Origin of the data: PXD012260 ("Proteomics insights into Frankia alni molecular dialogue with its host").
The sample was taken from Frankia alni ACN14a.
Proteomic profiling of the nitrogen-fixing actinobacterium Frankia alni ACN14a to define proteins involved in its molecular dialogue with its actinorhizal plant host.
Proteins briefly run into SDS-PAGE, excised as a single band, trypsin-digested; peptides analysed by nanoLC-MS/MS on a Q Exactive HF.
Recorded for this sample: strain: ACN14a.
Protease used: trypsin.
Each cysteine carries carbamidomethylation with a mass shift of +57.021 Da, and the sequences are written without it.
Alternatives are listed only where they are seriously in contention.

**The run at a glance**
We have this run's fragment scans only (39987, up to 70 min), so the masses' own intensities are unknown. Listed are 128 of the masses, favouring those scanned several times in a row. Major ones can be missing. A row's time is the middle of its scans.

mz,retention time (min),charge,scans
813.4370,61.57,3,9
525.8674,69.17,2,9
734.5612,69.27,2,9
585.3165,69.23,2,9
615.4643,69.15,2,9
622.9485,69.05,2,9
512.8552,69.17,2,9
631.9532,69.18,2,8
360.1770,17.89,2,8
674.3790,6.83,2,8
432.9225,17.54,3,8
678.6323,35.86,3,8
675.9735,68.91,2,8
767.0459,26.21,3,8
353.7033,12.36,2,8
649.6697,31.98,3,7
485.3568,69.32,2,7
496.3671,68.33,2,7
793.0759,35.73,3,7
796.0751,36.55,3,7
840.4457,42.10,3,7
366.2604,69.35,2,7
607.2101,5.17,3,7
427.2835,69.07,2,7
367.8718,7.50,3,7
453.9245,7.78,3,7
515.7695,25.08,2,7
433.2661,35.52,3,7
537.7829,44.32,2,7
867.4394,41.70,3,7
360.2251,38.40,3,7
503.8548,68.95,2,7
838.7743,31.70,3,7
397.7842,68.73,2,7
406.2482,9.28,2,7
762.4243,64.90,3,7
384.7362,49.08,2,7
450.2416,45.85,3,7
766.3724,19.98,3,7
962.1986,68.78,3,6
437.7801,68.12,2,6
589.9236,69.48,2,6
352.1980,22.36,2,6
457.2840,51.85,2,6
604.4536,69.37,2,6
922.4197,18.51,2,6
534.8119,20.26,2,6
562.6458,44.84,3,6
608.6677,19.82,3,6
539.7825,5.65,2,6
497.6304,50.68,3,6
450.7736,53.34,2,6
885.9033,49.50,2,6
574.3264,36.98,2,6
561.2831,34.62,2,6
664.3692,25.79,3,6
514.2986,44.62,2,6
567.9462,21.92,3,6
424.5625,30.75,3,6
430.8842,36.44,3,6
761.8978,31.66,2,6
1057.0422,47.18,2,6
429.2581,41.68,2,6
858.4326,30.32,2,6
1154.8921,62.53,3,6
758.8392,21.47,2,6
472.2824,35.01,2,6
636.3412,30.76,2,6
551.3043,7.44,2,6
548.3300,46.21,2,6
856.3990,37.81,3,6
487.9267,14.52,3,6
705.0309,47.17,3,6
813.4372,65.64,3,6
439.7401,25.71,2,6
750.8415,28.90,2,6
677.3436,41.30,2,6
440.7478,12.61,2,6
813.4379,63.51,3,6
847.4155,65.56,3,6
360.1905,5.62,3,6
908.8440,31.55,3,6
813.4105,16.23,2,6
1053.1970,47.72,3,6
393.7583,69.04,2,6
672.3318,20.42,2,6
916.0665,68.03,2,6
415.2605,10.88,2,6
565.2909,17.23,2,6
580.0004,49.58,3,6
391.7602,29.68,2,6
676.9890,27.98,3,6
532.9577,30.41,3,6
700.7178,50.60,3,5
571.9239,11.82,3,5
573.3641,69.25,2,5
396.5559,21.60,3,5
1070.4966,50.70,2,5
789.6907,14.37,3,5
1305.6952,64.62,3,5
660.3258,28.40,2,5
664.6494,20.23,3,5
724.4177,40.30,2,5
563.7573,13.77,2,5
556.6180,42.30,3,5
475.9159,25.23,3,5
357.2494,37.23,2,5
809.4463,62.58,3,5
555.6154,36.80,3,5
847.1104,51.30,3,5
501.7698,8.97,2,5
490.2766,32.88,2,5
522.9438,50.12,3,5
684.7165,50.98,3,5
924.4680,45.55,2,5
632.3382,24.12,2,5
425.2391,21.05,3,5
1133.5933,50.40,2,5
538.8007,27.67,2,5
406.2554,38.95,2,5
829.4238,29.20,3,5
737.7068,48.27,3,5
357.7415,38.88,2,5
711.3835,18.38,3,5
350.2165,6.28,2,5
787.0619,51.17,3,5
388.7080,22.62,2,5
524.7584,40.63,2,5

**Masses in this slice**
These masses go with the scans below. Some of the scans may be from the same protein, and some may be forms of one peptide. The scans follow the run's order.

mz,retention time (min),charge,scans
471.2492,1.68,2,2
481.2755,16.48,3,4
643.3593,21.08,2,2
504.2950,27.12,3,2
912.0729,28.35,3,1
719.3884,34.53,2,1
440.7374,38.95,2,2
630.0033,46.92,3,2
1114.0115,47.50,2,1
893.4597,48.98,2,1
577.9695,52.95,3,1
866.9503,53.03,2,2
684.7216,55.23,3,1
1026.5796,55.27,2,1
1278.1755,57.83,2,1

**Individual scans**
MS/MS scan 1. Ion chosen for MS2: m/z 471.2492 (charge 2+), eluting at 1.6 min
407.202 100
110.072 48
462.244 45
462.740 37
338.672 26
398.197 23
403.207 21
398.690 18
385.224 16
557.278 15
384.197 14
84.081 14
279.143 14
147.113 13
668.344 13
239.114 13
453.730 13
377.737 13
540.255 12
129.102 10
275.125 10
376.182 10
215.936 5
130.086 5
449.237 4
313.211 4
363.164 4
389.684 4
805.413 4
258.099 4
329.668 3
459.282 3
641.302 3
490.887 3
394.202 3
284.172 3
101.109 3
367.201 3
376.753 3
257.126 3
Peak labels: imm H = 110.072, p-H2O++ = 462.244, p-NH3++ = 462.740, b6++ = 398.197, y3 = 385.224, b4 = 557.278, y6-H2O++ = 384.197, imm K-NH3 = 84.081, b4++ = 279.143, y1 = 147.113, TH internal = 239.114, b4-NH3 = 540.255, y1-H2O = 129.102, y1-NH3 = 130.086, b2 = 313.211, b6-NH3++ = 389.684, b5++ = 329.668, b5-NH3 = 641.302, y2 = 284.172, imm K = 101.109
Top hit: RREDTHK
Match confidence: fairly confident, 90%
Could also be: none
Protein: Small ribosomal subunit protein uS7 (rpsG, Q0RRS5)

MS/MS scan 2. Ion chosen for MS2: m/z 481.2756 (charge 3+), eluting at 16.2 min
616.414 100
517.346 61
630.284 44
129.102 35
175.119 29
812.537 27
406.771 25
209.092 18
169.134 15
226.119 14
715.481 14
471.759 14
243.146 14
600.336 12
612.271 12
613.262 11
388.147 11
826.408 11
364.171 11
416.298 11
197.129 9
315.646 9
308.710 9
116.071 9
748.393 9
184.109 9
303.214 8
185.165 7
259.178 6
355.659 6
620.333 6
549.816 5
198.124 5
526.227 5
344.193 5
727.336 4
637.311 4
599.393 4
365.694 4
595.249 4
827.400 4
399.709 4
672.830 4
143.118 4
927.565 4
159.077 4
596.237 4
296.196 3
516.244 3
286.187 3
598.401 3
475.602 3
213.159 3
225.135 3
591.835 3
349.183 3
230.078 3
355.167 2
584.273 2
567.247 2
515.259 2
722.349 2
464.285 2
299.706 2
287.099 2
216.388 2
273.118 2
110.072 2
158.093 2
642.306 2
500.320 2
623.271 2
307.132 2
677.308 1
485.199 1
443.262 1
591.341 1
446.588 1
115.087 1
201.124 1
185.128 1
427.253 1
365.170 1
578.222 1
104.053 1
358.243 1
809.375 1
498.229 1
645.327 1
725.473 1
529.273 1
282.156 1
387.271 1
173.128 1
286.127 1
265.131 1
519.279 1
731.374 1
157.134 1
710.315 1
Peak labels: y5 = 616.414, y4 = 517.346, b6 = 630.284, y1 = 175.119, y7 = 812.537, y7++ = 406.771, PV-CO internal = 169.134, b2-NH3 = 226.119, y6 = 715.481, b2 = 243.146, y11++ = 600.336, b6-H2O = 612.271, b6-NH3 = 613.262, TGND internal = 388.147, b8 = 826.408, b7++ = 364.171, y3 = 416.298, PV internal = 197.129, b6++ = 315.646, y5++ = 308.710, y2 = 303.214, y4++ = 259.178, b7-NH3++ = 355.659, y10++ = 549.816, b3 = 344.193, b7 = 727.336, y5-NH3 = 599.393, y8 = 927.565, TG internal = 159.077, PVV internal = 296.196, y2-NH3 = 286.187, y5-H2O = 598.401, p-NH3+++ = 475.602, b2-H2O = 225.135, ND internal = 230.078, b7-H2O++ = 355.167, b5 = 515.259, y8++ = 464.285, y5-H2O++ = 299.706, GND internal = 287.099, TGN internal = 273.118, y1-NH3 = 158.093, y4-NH3 = 500.320, b6-NH3++ = 307.132, y12+++ = 443.262, y11-H2O++ = 591.341, VT internal = 201.124, y6++ = 358.243, b8-NH3 = 809.375, b5-NH3 = 498.229, VT-CO internal = 173.128, b7-NH3 = 710.315
Top hit: NKTGNDPVVTLKR
Match confidence: confident, 98%
Could also be: none
Protein: Small ribosomal subunit protein uS7 (rpsG, Q0RRS5)

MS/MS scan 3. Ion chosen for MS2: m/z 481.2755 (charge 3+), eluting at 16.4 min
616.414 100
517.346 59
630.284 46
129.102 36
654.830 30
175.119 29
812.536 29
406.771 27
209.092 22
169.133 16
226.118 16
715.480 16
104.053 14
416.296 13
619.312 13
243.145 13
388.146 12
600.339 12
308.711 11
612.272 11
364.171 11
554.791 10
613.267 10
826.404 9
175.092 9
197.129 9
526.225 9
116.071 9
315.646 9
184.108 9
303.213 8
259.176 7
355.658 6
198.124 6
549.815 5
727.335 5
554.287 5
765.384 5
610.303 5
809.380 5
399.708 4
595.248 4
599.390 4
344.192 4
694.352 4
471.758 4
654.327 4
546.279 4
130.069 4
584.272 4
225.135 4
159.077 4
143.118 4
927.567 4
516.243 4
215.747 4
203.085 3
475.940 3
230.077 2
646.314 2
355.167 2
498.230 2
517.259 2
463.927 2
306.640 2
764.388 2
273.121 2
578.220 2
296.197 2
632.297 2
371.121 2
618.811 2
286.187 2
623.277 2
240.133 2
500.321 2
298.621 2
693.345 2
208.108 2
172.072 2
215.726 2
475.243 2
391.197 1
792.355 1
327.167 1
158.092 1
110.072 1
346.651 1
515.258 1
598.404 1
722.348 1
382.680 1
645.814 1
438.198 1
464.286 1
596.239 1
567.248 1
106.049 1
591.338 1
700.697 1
Same precursor as scan 2 and at about the same time. The peaks in common include scan 2's y5++, y6, y7, y7++, y8, y8++, y10++ and y11++.
Peak labels: y5 = 616.414, y4 = 517.346, b6 = 630.284, y1 = 175.119, y7 = 812.536, y7++ = 406.771, PV-CO internal = 169.133, b2-NH3 = 226.118, y6 = 715.480, y3 = 416.296, b2 = 243.145, TGND internal = 388.146, y11++ = 600.339, y5++ = 308.711, b6-H2O = 612.272, b7++ = 364.171, b8 = 826.404, PV internal = 197.129, b6++ = 315.646, y2 = 303.213, y4++ = 259.176, b7-NH3++ = 355.658, y10++ = 549.815, b7 = 727.335, b8-NH3 = 809.380, y5-NH3 = 599.390, b3 = 344.192, b2-H2O = 225.135, TG internal = 159.077, y8 = 927.567, ND internal = 230.077, b7-H2O++ = 355.167, b5-NH3 = 498.230, b6-H2O++ = 306.640, TGN internal = 273.121, PVV internal = 296.197, y2-NH3 = 286.187, y4-NH3 = 500.321, GN internal = 172.072, b3-NH3 = 327.167, y1-NH3 = 158.092, b5 = 515.258, y5-H2O = 598.404, y8++ = 464.286, y11-H2O++ = 591.338
Top hit: NKTGNDPVVTLKR
Match confidence: fairly confident, 95%
Could also be: none
Protein: Small ribosomal subunit protein uS7 (rpsG, Q0RRS5)

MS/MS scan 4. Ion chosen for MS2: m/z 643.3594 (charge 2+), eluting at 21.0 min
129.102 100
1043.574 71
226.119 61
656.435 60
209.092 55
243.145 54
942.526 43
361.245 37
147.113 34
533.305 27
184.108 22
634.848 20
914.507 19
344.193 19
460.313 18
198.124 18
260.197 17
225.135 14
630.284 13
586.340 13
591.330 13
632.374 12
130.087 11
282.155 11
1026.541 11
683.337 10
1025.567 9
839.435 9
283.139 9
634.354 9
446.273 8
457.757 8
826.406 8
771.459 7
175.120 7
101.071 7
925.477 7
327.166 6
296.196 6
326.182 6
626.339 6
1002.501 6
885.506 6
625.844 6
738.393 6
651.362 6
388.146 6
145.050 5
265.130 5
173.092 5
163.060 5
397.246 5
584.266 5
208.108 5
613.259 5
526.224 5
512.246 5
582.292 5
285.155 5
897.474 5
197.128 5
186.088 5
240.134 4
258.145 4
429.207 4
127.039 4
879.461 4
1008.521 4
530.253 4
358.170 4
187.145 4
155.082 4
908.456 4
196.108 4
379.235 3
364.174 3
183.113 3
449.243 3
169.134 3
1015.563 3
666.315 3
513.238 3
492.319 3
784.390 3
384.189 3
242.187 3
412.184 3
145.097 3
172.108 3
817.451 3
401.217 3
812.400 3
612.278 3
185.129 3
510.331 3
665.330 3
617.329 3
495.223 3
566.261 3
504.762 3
Relative to scan 3, the neutral mass is about 156.10 Da lighter. Shared peaks include scan 3's b2, b3, b6, b7++ and b8. Shifted by that mass: that scan's y2 to 147.113 (y1 here), y3 to 260.197 (y2 here), y4 to 361.245 (y3 here), y5 to 460.313 (y4 here), y7 to 656.435 (y6 here).
Peak labels: y1-H2O = 129.102, y10 = 1043.574, b2-NH3 = 226.119, y6 = 656.435, b2 = 243.145, y9 = 942.526, y3 = 361.245, y1 = 147.113, p-NH3++ = 634.848, b3 = 344.193, y4 = 460.313, y2 = 260.197, b2-H2O = 225.135, b6 = 630.284, y11++ = 586.340, y1-NH3 = 130.087, y10-H2O = 1025.567, p-H2O++ = 634.354, b8 = 826.406, y7 = 771.459, b9 = 925.477, b3-NH3 = 327.166, PVV internal = 296.196, b3-H2O = 326.182, y8 = 885.506, TGND internal = 388.146, PVVT internal = 397.246, b6-NH3 = 613.259, a9 = 897.474, PV internal = 197.128, b9-NH3 = 908.456, b7++ = 364.174, PV-CO internal = 169.134, b4-NH3 = 384.189, y2-H2O = 242.187, b4 = 401.217, b6-H2O = 612.278, PVVTL internal = 510.331, b10-H2O++ = 504.762
Top hit: NKTGNDPVVTLK
Match confidence: confident, 99%
Could also be: none
Protein: Small ribosomal subunit protein uS7 (rpsG, Q0RRS5)

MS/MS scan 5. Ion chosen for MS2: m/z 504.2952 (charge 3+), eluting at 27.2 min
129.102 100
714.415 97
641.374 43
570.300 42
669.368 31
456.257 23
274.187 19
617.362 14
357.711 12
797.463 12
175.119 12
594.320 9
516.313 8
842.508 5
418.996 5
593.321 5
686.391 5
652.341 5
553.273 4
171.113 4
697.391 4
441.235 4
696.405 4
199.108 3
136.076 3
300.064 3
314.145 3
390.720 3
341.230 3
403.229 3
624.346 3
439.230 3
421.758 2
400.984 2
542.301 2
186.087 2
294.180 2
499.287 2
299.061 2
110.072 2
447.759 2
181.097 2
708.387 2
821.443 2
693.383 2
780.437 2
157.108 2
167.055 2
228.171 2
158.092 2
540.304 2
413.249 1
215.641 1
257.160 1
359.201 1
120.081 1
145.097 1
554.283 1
Peak labels: y6 = 714.415, a6 = 641.374, b5 = 570.300, b6 = 669.368, b4 = 456.257, y2 = 274.187, y5 = 617.362, y6++ = 357.711, b7 = 797.463, y1 = 175.119, y4 = 516.313, y7 = 842.508, b6-NH3 = 652.341, b5-NH3 = 553.273, PT-CO internal = 171.113, y6-NH3 = 697.391, PTLE internal = 441.235, y6-H2O = 696.405, PT internal = 199.108, b7-NH3++ = 390.720, b3 = 341.230, y3 = 403.229, b4-NH3 = 439.230, y7++ = 421.758, a5 = 542.301, y4-NH3 = 499.287, b8++ = 447.759, PT-H2O internal = 181.097, b7-NH3 = 780.437, y1-H2O = 157.108, VK internal = 228.171, y1-NH3 = 158.092, PTLEV internal = 540.304, y7-NH3++ = 413.249, y2-NH3 = 257.160
Top hit: RALDNVKPTLEVR
Match confidence: confident, 99%
Could also be: none
Protein: Small ribosomal subunit protein uS7 (rpsG, Q0RRS5)

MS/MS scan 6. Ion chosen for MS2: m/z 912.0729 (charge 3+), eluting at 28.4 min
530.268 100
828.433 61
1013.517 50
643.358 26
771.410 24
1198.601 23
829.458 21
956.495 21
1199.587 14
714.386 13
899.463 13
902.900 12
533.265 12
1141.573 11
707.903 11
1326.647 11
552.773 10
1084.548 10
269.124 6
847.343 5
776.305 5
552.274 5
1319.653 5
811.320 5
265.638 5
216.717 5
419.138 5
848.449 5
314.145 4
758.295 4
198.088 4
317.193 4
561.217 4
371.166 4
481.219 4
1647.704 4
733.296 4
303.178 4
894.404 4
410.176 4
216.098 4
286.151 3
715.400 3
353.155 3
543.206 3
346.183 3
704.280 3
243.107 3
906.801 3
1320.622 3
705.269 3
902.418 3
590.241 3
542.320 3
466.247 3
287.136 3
Peak labels: y6 = 530.268, y10 = 828.433, y13 = 1013.517, y7 = 643.358, y9 = 771.410, y16 = 1198.601, y12 = 956.495, y8 = 714.386, y11 = 899.463, y15 = 1141.573, y18 = 1326.647, y14 = 1084.548, b4-H2O = 269.124, b10 = 847.343, b9 = 776.305, y6++ = 265.638, STDD internal = 419.138, b9-H2O = 758.295, b3-H2O = 198.088, b3 = 216.098, y4 = 346.183, GAGG internal = 243.107, b8 = 705.269, b7 = 590.241, b4 = 287.136
Top hit: GGTASTDDAASTDDAAGAGGAGGAGGALPSGGGR at M+1
Match confidence: confident, 99%
Could also be: none
Protein: Glycosyltransferase RgtA/B/C/D-like domain-containing protein (FRAAL1246, Q0RRB3)

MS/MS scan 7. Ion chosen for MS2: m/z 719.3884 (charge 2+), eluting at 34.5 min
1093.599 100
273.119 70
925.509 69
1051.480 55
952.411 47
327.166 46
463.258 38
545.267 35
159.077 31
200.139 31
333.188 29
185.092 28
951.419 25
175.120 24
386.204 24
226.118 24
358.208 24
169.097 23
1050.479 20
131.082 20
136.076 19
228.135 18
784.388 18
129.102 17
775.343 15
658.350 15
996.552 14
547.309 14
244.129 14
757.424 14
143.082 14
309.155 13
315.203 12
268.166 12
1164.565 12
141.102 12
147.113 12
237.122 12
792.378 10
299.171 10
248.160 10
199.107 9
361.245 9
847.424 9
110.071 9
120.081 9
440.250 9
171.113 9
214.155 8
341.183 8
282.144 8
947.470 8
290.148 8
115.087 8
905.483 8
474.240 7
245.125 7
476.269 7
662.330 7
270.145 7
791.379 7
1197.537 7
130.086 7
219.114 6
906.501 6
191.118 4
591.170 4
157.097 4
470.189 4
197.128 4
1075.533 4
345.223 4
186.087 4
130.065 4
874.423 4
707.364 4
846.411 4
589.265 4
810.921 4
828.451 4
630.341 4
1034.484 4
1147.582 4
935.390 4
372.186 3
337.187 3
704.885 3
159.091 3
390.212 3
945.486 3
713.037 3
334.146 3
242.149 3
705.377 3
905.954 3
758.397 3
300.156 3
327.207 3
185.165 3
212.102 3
Peak labels: y11 = 1093.599, y9 = 925.509, b4-H2O = 327.166, y9++ = 463.258, y5 = 545.267, y3 = 333.188, y1 = 175.120, b3-H2O = 226.118, y6 = 658.350, y10 = 996.552, y11++ = 547.309, b3 = 244.129, y7 = 757.424, b2 = 143.082, PAV internal = 268.166, TTP-H2O internal = 282.144, a2 = 115.087, TPA internal = 270.145, y8 = 828.451, PAPA internal = 337.187, TTP internal = 300.156
Top hit: AATTPAPAVIPDGTR
Match confidence: confident, 99%
Could also be: none
Protein: Glycosyltransferase RgtA/B/C/D-like domain-containing protein (FRAAL1246, Q0RRB3)
Further peaks fit a co-eluting peptide: SANIVCEDADLTK, 2+, precursor 718.34. Ions: y1 = 147.113, b2 = 159.077, y2 = 248.160, b3 = 273.119, y3 = 361.245, b4 = 386.204, y4 = 476.269, y7 = 791.379, y9 = 1050.479

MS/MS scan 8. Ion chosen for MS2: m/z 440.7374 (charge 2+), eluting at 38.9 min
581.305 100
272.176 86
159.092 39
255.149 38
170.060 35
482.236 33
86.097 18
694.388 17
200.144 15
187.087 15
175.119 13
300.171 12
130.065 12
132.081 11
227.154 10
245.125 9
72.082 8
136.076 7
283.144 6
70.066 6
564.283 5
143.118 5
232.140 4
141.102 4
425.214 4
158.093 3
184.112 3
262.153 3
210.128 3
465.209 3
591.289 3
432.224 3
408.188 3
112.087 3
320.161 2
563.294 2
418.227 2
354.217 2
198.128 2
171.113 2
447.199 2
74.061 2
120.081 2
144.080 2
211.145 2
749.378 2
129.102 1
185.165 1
Peak labels: y5 = 581.305, a2 = 272.176, imm W = 159.092, y4 = 482.236, imm L/I = 86.097, y6 = 694.388, y1 = 175.119, b2 = 300.171, y2-NH3 = 245.125, imm V = 72.082, imm Y = 136.076, y5-NH3 = 564.283, y3 = 425.214, y1-NH3 = 158.093, y2 = 262.153, y4-NH3 = 465.209, p-NH3++ = 432.224, y3-NH3 = 408.188, imm R-NH3 = 112.087, VGY internal = 320.161, y5-H2O = 563.294
Top hit: WIVGYSR
Match confidence: confident, 99%
Could also be: none
Protein: Small ribosomal subunit protein uS7 (rpsG, Q0RRS5)

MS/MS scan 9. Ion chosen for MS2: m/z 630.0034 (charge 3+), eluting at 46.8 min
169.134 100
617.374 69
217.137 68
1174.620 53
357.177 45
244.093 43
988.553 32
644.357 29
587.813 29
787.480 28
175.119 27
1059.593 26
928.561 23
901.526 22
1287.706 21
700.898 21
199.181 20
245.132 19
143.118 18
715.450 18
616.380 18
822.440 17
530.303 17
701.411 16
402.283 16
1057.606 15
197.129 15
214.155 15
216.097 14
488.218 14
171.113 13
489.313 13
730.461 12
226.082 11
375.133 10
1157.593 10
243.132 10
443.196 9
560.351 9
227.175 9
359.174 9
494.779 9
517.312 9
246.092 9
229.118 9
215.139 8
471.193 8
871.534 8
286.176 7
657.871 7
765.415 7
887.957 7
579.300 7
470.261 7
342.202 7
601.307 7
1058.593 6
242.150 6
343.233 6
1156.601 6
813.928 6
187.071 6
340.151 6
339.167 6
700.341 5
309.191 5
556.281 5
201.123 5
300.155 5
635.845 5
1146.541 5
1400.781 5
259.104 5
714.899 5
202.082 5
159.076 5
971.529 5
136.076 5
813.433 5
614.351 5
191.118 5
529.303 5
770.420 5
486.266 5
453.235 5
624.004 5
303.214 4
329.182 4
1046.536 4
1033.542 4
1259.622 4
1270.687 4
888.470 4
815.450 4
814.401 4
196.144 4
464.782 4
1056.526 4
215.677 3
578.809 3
Peak labels: y6 = 617.374, a2 = 217.137, y12 = 1174.620, NEL internal = 357.177, NE internal = 244.093, y10 = 988.553, y13++ = 644.357, y12++ = 587.813, y8 = 787.480, y1 = 175.119, y11 = 1059.593, y9 = 901.526, y13 = 1287.706, y14++ = 700.898, LI-CO internal = 199.181, b2 = 245.132, GL-CO internal = 143.118, y16++ = 822.440, y11++ = 530.303, y3 = 402.283, GAS internal = 216.097, b4 = 488.218, GL internal = 171.113, y4 = 489.313, y7 = 730.461, NE-H2O internal = 226.082, MNE internal = 375.133, y12-NH3 = 1157.593, EL internal = 243.132, y5 = 560.351, LI internal = 227.175, b3 = 359.174, y10++ = 494.779, MN internal = 246.092, ID internal = 229.118, EL-CO internal = 215.139, b4-NH3 = 471.193, y15++ = 765.415, y17++ = 887.957, y12-NH3++ = 579.300, NELI internal = 470.261, LID internal = 342.202, b5 = 601.307, y12-H2O = 1156.601, y16-NH3++ = 813.928, DA internal = 187.071, NEL-H2O internal = 339.167, y6++ = 309.191, ID-CO internal = 201.123, IDA internal = 300.155, y13-NH3++ = 635.845, y14 = 1400.781, SNG internal = 259.104, SN internal = 202.082, AS internal = 159.076, y10-NH3 = 971.529, y16-H2O++ = 813.433, y10-NH3++ = 486.266, p-H2O+++ = 624.004, y2 = 303.214, LGAS internal = 329.182, y13-NH3 = 1270.687, y12-H2O++ = 578.809
Top hit: LMNELIDASNGLGASVKR
Match confidence: confident, 99%
Could also be: none
Protein: Small ribosomal subunit protein uS7 (rpsG, Q0RRS5)
Further peaks fit a co-eluting peptide: QIAFNSGLEGGVVVDKVR, 3+, precursor 630.01. Ions: b2 = 242.150, y4 = 517.312, y5 = 616.380, y6 = 715.450, y8 = 871.534, y9 = 928.561, y10 = 1057.606

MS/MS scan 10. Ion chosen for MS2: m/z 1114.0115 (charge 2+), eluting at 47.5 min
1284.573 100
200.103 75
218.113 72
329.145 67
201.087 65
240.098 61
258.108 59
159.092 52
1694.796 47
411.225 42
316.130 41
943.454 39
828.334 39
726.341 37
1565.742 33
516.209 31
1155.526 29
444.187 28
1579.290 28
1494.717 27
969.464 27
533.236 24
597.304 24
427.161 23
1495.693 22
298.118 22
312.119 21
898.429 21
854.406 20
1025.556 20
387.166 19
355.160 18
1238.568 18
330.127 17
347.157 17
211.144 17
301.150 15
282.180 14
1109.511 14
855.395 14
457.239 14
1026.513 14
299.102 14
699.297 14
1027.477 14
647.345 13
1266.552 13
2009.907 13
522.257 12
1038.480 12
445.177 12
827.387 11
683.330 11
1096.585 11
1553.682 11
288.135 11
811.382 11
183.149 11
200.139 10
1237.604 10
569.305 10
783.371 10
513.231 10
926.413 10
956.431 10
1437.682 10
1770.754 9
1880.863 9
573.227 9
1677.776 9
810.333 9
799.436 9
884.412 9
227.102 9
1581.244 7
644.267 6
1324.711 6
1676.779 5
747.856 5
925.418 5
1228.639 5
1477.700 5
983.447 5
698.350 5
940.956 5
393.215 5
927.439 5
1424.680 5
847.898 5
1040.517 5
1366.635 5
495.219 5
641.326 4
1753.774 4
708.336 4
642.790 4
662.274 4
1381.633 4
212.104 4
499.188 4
Peak labels: none
Top hit: no reliable match

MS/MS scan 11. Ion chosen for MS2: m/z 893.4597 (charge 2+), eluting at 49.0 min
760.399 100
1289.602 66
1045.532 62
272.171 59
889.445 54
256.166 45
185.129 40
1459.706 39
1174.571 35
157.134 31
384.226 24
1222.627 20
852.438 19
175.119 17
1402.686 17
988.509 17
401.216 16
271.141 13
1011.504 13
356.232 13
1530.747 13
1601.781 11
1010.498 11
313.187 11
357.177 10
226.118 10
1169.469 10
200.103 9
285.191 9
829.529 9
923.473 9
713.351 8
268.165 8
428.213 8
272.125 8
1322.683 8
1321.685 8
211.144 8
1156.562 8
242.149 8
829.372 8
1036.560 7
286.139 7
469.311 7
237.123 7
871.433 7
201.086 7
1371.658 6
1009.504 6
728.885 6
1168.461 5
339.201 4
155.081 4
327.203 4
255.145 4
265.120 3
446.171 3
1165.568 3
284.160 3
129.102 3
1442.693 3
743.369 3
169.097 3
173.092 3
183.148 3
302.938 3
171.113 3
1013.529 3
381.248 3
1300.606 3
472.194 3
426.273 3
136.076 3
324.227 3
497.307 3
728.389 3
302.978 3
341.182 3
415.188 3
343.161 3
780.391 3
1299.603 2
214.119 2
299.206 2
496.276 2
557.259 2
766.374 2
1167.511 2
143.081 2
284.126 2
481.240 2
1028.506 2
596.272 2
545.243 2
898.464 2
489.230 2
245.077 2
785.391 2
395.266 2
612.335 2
Peak labels: y6 = 760.399, y11 = 1289.602, y9 = 1045.532, y2 = 272.171, y7 = 889.445, b3 = 256.166, b2 = 185.129, y13 = 1459.706, y10 = 1174.571, a2 = 157.134, b5 = 384.226, y1 = 175.119, y12 = 1402.686, y8 = 988.509, y3 = 401.216, a5 = 356.232, y14 = 1530.747, y15 = 1601.781, IAAG internal = 313.187, AGLD internal = 357.177, AAG internal = 200.103, y10-H2O = 1156.562, AGL internal = 242.149, GLD internal = 286.139, a6 = 469.311, y7-H2O = 871.433, b4 = 327.203, y2-NH3 = 255.145, y13-NH3 = 1442.693, y6-NH3 = 743.369, GL internal = 171.113, imm Y = 136.076, b6 = 497.307, b9-H2O = 780.391, a4 = 299.206, AA internal = 143.081, y9-NH3 = 1028.506, DE internal = 245.077, b7 = 612.335
Top hit: AIAAGLDEGVEPYVEPR
Match confidence: fairly confident, 90%
Could also be: none
Protein: Membrane protein (Partial) (FRAAL5539, Q0RED8)

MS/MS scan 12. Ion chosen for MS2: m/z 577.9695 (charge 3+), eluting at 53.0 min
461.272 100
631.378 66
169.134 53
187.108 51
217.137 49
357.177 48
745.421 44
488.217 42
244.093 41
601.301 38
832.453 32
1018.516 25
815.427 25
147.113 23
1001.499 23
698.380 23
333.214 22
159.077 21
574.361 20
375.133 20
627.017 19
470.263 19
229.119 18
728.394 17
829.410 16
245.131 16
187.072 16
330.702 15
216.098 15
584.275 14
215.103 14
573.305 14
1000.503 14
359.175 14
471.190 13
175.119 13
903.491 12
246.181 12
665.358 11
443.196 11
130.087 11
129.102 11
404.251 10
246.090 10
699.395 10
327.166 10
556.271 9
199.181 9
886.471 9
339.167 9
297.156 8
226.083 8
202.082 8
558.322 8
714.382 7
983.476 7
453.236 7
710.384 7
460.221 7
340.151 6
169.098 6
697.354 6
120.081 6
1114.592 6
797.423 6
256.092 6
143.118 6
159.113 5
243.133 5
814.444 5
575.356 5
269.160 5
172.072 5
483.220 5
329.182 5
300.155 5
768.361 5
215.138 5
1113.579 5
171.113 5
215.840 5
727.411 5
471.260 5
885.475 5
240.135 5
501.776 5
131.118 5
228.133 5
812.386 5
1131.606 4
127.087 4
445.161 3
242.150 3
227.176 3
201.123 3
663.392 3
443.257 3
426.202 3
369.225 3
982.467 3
Against scan 9, this peptide measures about 156.10 Da lighter. Recurring here: that scan's b2, b3, b4 and b5. Shifted by that mass: that scan's y2 to 147.113 (y1 here), y3 to 246.181 (y2 here), y4 to 333.214 (y3 here), y5 to 404.251 (y4 here), y6 to 461.272 (y5 here).
Peak labels: y5 = 461.272, y7 = 631.378, SV internal = 187.108, a2 = 217.137, NEL internal = 357.177, y8 = 745.421, b4 = 488.217, NE internal = 244.093, b5 = 601.301, y9 = 832.453, y11 = 1018.516, y9-NH3 = 815.427, y1 = 147.113, y11-NH3 = 1001.499, y3 = 333.214, AS internal = 159.077, y6 = 574.361, MNE internal = 375.133, NELI internal = 470.263, ID internal = 229.119, y8-NH3 = 728.394, b7 = 829.410, b2 = 245.131, DA internal = 187.072, GAS internal = 216.098, b5-NH3 = 584.275, a5 = 573.305, y11-H2O = 1000.503, b3 = 359.175, b4-NH3 = 471.190, y10 = 903.491, y2 = 246.181, y1-NH3 = 130.087, y1-H2O = 129.102, y4 = 404.251, MN internal = 246.090, LI-CO internal = 199.181, y10-NH3 = 886.471, NEL-H2O internal = 339.167, NE-H2O internal = 226.083, SN internal = 202.082, b6 = 714.382, a4 = 460.221, SV-H2O internal = 169.098, b6-NH3 = 697.354, GL-CO internal = 143.118, SV-CO internal = 159.113, EL internal = 243.133, y9-H2O = 814.444, NG internal = 172.072, LGAS internal = 329.182, IDA internal = 300.155, EL-CO internal = 215.138, GL internal = 171.113, y8-H2O = 727.411, y10-H2O = 885.475, GLG internal = 228.133, b7-NH3 = 812.386, y12 = 1131.606, LGA internal = 242.150, LI internal = 227.176, ID-CO internal = 201.123, y5-H2O = 443.257
Top hit: LMNELIDASNGLGASVK
Match confidence: confident, 99%
Could also be: none
Protein: Small ribosomal subunit protein uS7 (rpsG, Q0RRS5)

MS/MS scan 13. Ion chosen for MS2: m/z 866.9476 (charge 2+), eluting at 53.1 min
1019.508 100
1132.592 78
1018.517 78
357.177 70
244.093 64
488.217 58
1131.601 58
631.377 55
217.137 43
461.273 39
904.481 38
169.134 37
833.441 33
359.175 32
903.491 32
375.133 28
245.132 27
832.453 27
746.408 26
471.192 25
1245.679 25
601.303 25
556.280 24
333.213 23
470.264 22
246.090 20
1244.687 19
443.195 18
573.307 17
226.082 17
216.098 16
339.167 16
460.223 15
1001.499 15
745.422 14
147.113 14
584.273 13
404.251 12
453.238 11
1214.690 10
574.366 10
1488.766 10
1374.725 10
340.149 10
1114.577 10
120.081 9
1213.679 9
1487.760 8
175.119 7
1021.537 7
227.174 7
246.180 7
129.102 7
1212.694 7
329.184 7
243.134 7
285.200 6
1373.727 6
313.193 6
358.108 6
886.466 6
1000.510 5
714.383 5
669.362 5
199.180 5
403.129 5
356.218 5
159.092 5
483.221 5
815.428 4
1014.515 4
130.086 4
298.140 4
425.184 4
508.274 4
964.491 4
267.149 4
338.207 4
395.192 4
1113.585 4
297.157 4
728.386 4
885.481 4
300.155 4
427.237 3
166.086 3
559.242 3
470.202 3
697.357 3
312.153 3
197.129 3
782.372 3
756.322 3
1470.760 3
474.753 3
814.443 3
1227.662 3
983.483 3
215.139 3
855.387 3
Peak labels: y11 = 1018.517, NEL internal = 357.177, NE internal = 244.093, b4 = 488.217, y12 = 1131.601, y7 = 631.377, a2 = 217.137, y5 = 461.273, b3 = 359.175, y10 = 903.491, MNE internal = 375.133, b2 = 245.132, y9 = 832.453, b4-NH3 = 471.192, y13 isotope = 1245.679, b5 = 601.303, y3 = 333.213, NELI internal = 470.264, MN internal = 246.090, y13 = 1244.687, a5 = 573.307, NE-H2O internal = 226.082, GAS internal = 216.098, NEL-H2O internal = 339.167, a4 = 460.223, y11-NH3 = 1001.499, y8 = 745.422, y1 = 147.113, b5-NH3 = 584.273, y4 = 404.251, y15 isotope = 1488.766, y14 isotope = 1374.725, y12-NH3 = 1114.577, y15 = 1487.760, LI internal = 227.174, y2 = 246.180, y1-H2O = 129.102, LGAS internal = 329.184, EL internal = 243.134, y14 = 1373.727, y10-NH3 = 886.466, y11-H2O = 1000.510, b6 = 714.383, LI-CO internal = 199.180, ELI internal = 356.218, y9-NH3 = 815.428, y1-NH3 = 130.086, ELI-H2O internal = 338.207, y12-H2O = 1113.585, y10-H2O = 885.481, IDA internal = 300.155, b4-H2O = 470.202, b6-NH3 = 697.357, y9-H2O = 814.443, y13-NH3 = 1227.662, EL-CO internal = 215.139
Top hit: LMNELIDASNGLGASVK at M+1
Match confidence: fairly confident, 90%
Could also be: none
Protein: Small ribosomal subunit protein uS7 (rpsG, Q0RRS5)

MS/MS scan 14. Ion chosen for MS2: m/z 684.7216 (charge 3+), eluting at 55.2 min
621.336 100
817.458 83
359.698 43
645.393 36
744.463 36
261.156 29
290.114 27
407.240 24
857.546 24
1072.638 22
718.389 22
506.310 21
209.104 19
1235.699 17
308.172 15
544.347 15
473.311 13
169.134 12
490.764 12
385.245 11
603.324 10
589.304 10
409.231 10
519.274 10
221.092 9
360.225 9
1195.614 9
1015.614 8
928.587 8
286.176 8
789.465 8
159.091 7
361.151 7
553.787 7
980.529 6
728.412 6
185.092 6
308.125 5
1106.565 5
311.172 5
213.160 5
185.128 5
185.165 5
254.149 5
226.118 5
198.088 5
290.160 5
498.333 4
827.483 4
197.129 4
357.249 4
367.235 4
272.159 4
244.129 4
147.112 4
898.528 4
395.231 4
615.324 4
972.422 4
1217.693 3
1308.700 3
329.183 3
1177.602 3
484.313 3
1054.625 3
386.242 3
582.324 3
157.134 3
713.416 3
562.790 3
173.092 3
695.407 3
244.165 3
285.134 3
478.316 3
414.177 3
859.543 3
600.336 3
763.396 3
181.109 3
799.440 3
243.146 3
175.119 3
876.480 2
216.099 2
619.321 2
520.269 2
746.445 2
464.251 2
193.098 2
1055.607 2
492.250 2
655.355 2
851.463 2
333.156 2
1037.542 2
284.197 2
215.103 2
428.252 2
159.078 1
Peak labels: b6 = 621.336, b8 = 817.458, b7++ = 359.698, y6 = 645.393, y7 = 744.463, y2 = 261.156, YGS-H2O internal = 290.114, b4 = 407.240, y8 = 857.546, y11 = 1072.638, b7 = 718.389, b5 = 506.310, b2 = 209.104, y12 = 1235.699, b3 = 308.172, y5 = 544.347, y4 = 473.311, PV-CO internal = 169.134, b9++ = 490.764, ALVT internal = 385.245, b6-H2O = 603.324, b12-H2O++ = 589.304, b8++ = 409.231, b10++ = 519.274, YG internal = 221.092, y3 = 360.225, b12 = 1195.614, y10 = 1015.614, y9 = 928.587, TAL internal = 286.176, a8 = 789.465, b11-H2O++ = 553.787, b9 = 980.529, YGS internal = 308.125, b11-H2O = 1106.565, b6++ = 311.172, LV internal = 213.160, AL internal = 185.128, LV-CO internal = 185.165, SAL-H2O internal = 254.149, GSA-H2O internal = 198.088, b3-H2O = 290.160, PV internal = 197.129, SAL internal = 272.159, y2-NH3 = 244.129, y1 = 147.112, y12-H2O = 1217.693, b13 = 1308.700, GSAL internal = 329.183, b12-H2O = 1177.602, y11-H2O = 1054.625, AL-CO internal = 157.134, b11++ = 562.790, TA internal = 173.092, a5 = 478.316, a2 = 181.109, b8-H2O = 799.440, y2-H2O = 243.146, GSA internal = 216.099, YG-CO internal = 193.098, y11-NH3 = 1055.607, b10 = 1037.542, ALV internal = 284.197, VD internal = 215.103, SA internal = 159.078
Top hit: HAVVVDPVYGSALVTALVNK
Match confidence: confident, 99%
Could also be: none
Protein: Small ribosomal subunit protein uS7 (rpsG, Q0RRS5)

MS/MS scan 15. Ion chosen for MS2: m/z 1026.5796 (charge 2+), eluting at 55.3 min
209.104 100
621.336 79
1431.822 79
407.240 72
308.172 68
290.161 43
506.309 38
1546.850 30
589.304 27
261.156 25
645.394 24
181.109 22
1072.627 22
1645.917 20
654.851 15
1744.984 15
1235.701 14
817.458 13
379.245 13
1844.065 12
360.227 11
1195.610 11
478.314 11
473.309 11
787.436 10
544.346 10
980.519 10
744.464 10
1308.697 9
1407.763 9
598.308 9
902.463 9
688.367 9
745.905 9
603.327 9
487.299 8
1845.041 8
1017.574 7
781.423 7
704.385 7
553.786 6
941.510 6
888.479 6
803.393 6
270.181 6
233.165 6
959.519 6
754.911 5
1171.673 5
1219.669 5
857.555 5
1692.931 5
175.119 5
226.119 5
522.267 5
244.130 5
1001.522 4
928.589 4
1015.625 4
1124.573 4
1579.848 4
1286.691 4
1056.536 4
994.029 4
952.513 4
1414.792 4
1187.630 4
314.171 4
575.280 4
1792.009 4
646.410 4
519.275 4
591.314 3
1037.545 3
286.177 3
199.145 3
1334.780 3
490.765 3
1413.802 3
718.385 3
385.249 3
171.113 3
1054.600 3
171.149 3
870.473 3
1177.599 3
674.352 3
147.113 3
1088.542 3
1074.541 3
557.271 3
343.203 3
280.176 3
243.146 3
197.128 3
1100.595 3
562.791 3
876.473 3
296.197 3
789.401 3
Same neutral mass as scan 14, in a different charge state and at about the same time. Shared peaks include that scan's y4, y5, y6, y7, y8, y9, y11 and y12.
Peak labels: b2 = 209.104, b6 = 621.336, y14 = 1431.822, b4 = 407.240, b3 = 308.172, b3-H2O = 290.161, b5 = 506.309, y15 = 1546.850, b12-H2O++ = 589.304, y2 = 261.156, y6 = 645.394, a2 = 181.109, y11 = 1072.627, y16 = 1645.917, b13++ = 654.851, y17 = 1744.984, y12 = 1235.701, b8 = 817.458, a4 = 379.245, y18 = 1844.065, y3 = 360.227, b12 = 1195.610, a5 = 478.314, y4 = 473.309, y5 = 544.346, b9 = 980.519, y7 = 744.464, b13 = 1308.697, b14 = 1407.763, b12++ = 598.308, b15-H2O++ = 745.905, b6-H2O = 603.327, p-H2O++ = 1017.574, b16-H2O++ = 781.423, b14++ = 704.385, b11-H2O++ = 553.786, AVV internal = 270.181, b15++ = 754.911, y8 = 857.555, b17 = 1692.931, y2-NH3 = 244.130, y9 = 928.589, b11 = 1124.573, b16 = 1579.848, y14-NH3 = 1414.792, VVD internal = 314.171, PVYGSA internal = 575.280, b18 = 1792.009, b10++ = 519.275, b10 = 1037.545, TAL internal = 286.177, VV internal = 199.145, y13 = 1334.780, y14-H2O = 1413.802, b7 = 718.385, AV internal = 171.113, VV-CO internal = 171.149, b12-H2O = 1177.599, y1 = 147.113, a3 = 280.176, y2-H2O = 243.146, PV internal = 197.128, b11++ = 562.791
Top hit: HAVVVDPVYGSALVTALVNK
Match confidence: confident, 99%
Could also be: none
Protein: Small ribosomal subunit protein uS7 (rpsG, Q0RRS5)

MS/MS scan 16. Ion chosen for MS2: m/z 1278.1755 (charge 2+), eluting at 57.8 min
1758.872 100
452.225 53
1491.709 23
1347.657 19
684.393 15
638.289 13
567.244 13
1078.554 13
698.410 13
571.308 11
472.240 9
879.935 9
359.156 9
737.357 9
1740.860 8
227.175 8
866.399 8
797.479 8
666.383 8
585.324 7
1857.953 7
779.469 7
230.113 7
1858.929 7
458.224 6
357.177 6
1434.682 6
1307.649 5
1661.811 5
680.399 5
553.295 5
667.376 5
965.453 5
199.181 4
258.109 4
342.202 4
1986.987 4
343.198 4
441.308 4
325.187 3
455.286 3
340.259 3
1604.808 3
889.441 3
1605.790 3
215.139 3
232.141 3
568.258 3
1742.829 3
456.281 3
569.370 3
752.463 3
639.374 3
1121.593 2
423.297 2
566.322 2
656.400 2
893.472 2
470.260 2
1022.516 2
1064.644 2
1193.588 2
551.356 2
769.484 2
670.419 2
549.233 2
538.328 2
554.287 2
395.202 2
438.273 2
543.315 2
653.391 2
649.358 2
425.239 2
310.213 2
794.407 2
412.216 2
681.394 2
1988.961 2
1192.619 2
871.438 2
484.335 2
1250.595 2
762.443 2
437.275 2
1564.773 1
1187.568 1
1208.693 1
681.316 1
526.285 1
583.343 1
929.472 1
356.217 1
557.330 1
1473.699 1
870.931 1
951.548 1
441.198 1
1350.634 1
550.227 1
Peak labels: none
Top hit: not identified
A peptide near this m/z would explain some peaks: LILTQEVPGLGSPGDIVEVANGYGR, 2+, precursor 1277.69. Ions: b2 = 227.175, y2 = 232.141, b3 = 340.259, y3 = 395.202, b4 = 441.308, y4 = 452.225, b6 = 698.410, b7 = 797.479, b9 = 951.548, b12 = 1208.693

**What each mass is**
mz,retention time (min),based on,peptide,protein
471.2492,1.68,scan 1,RREDTHK,rpsG
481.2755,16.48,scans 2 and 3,NKTGNDPVVTLKR,rpsG
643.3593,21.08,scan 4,NKTGNDPVVTLK,rpsG
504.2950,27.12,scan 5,RALDNVKPTLEVR,rpsG
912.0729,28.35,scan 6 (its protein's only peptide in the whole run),GGTASTDDAASTDDAAGAGGAGGAGGALPSGGGR at M+1,Glycosyltransferase RgtA/B/C/D-like domain-containing protein (Q0RRB3) (rests on one peptide)
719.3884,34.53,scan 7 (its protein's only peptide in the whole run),AATTPAPAVIPDGTR,Glycosyltransferase RgtA/B/C/D-like domain-containing protein (Q0RRB3) (rests on one peptide)
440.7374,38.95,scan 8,WIVGYSR,rpsG
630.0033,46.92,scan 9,LMNELIDASNGLGASVKR,rpsG
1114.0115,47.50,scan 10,no label,-
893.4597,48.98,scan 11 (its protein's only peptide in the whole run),AIAAGLDEGVEPYVEPR,Membrane protein (Partial) (Q0RED8) (rests on one peptide)
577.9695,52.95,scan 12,LMNELIDASNGLGASVK,rpsG
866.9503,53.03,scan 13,LMNELIDASNGLGASVK at M+1,rpsG
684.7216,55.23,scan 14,HAVVVDPVYGSALVTALVNK,rpsG
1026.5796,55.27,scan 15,HAVVVDPVYGSALVTALVNK,rpsG
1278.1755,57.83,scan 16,no label,-

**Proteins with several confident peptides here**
- Scans 1, 2, 3, 4, 5, 8, 9, 12, 13, 14 and 15: 8 peptides of Small ribosomal subunit protein uS7 (rpsG, Q0RRS5). These scans cover residues 10-29, 52-76, 103-109 and 120-143 of its 156 residues.
- Scans 6 and 7: 2 peptides of Glycosyltransferase RgtA/B/C/D-like domain-containing protein (FRAAL1246, Q0RRB3). These scans cover residues 25-39 and 338-371 of its 786 residues.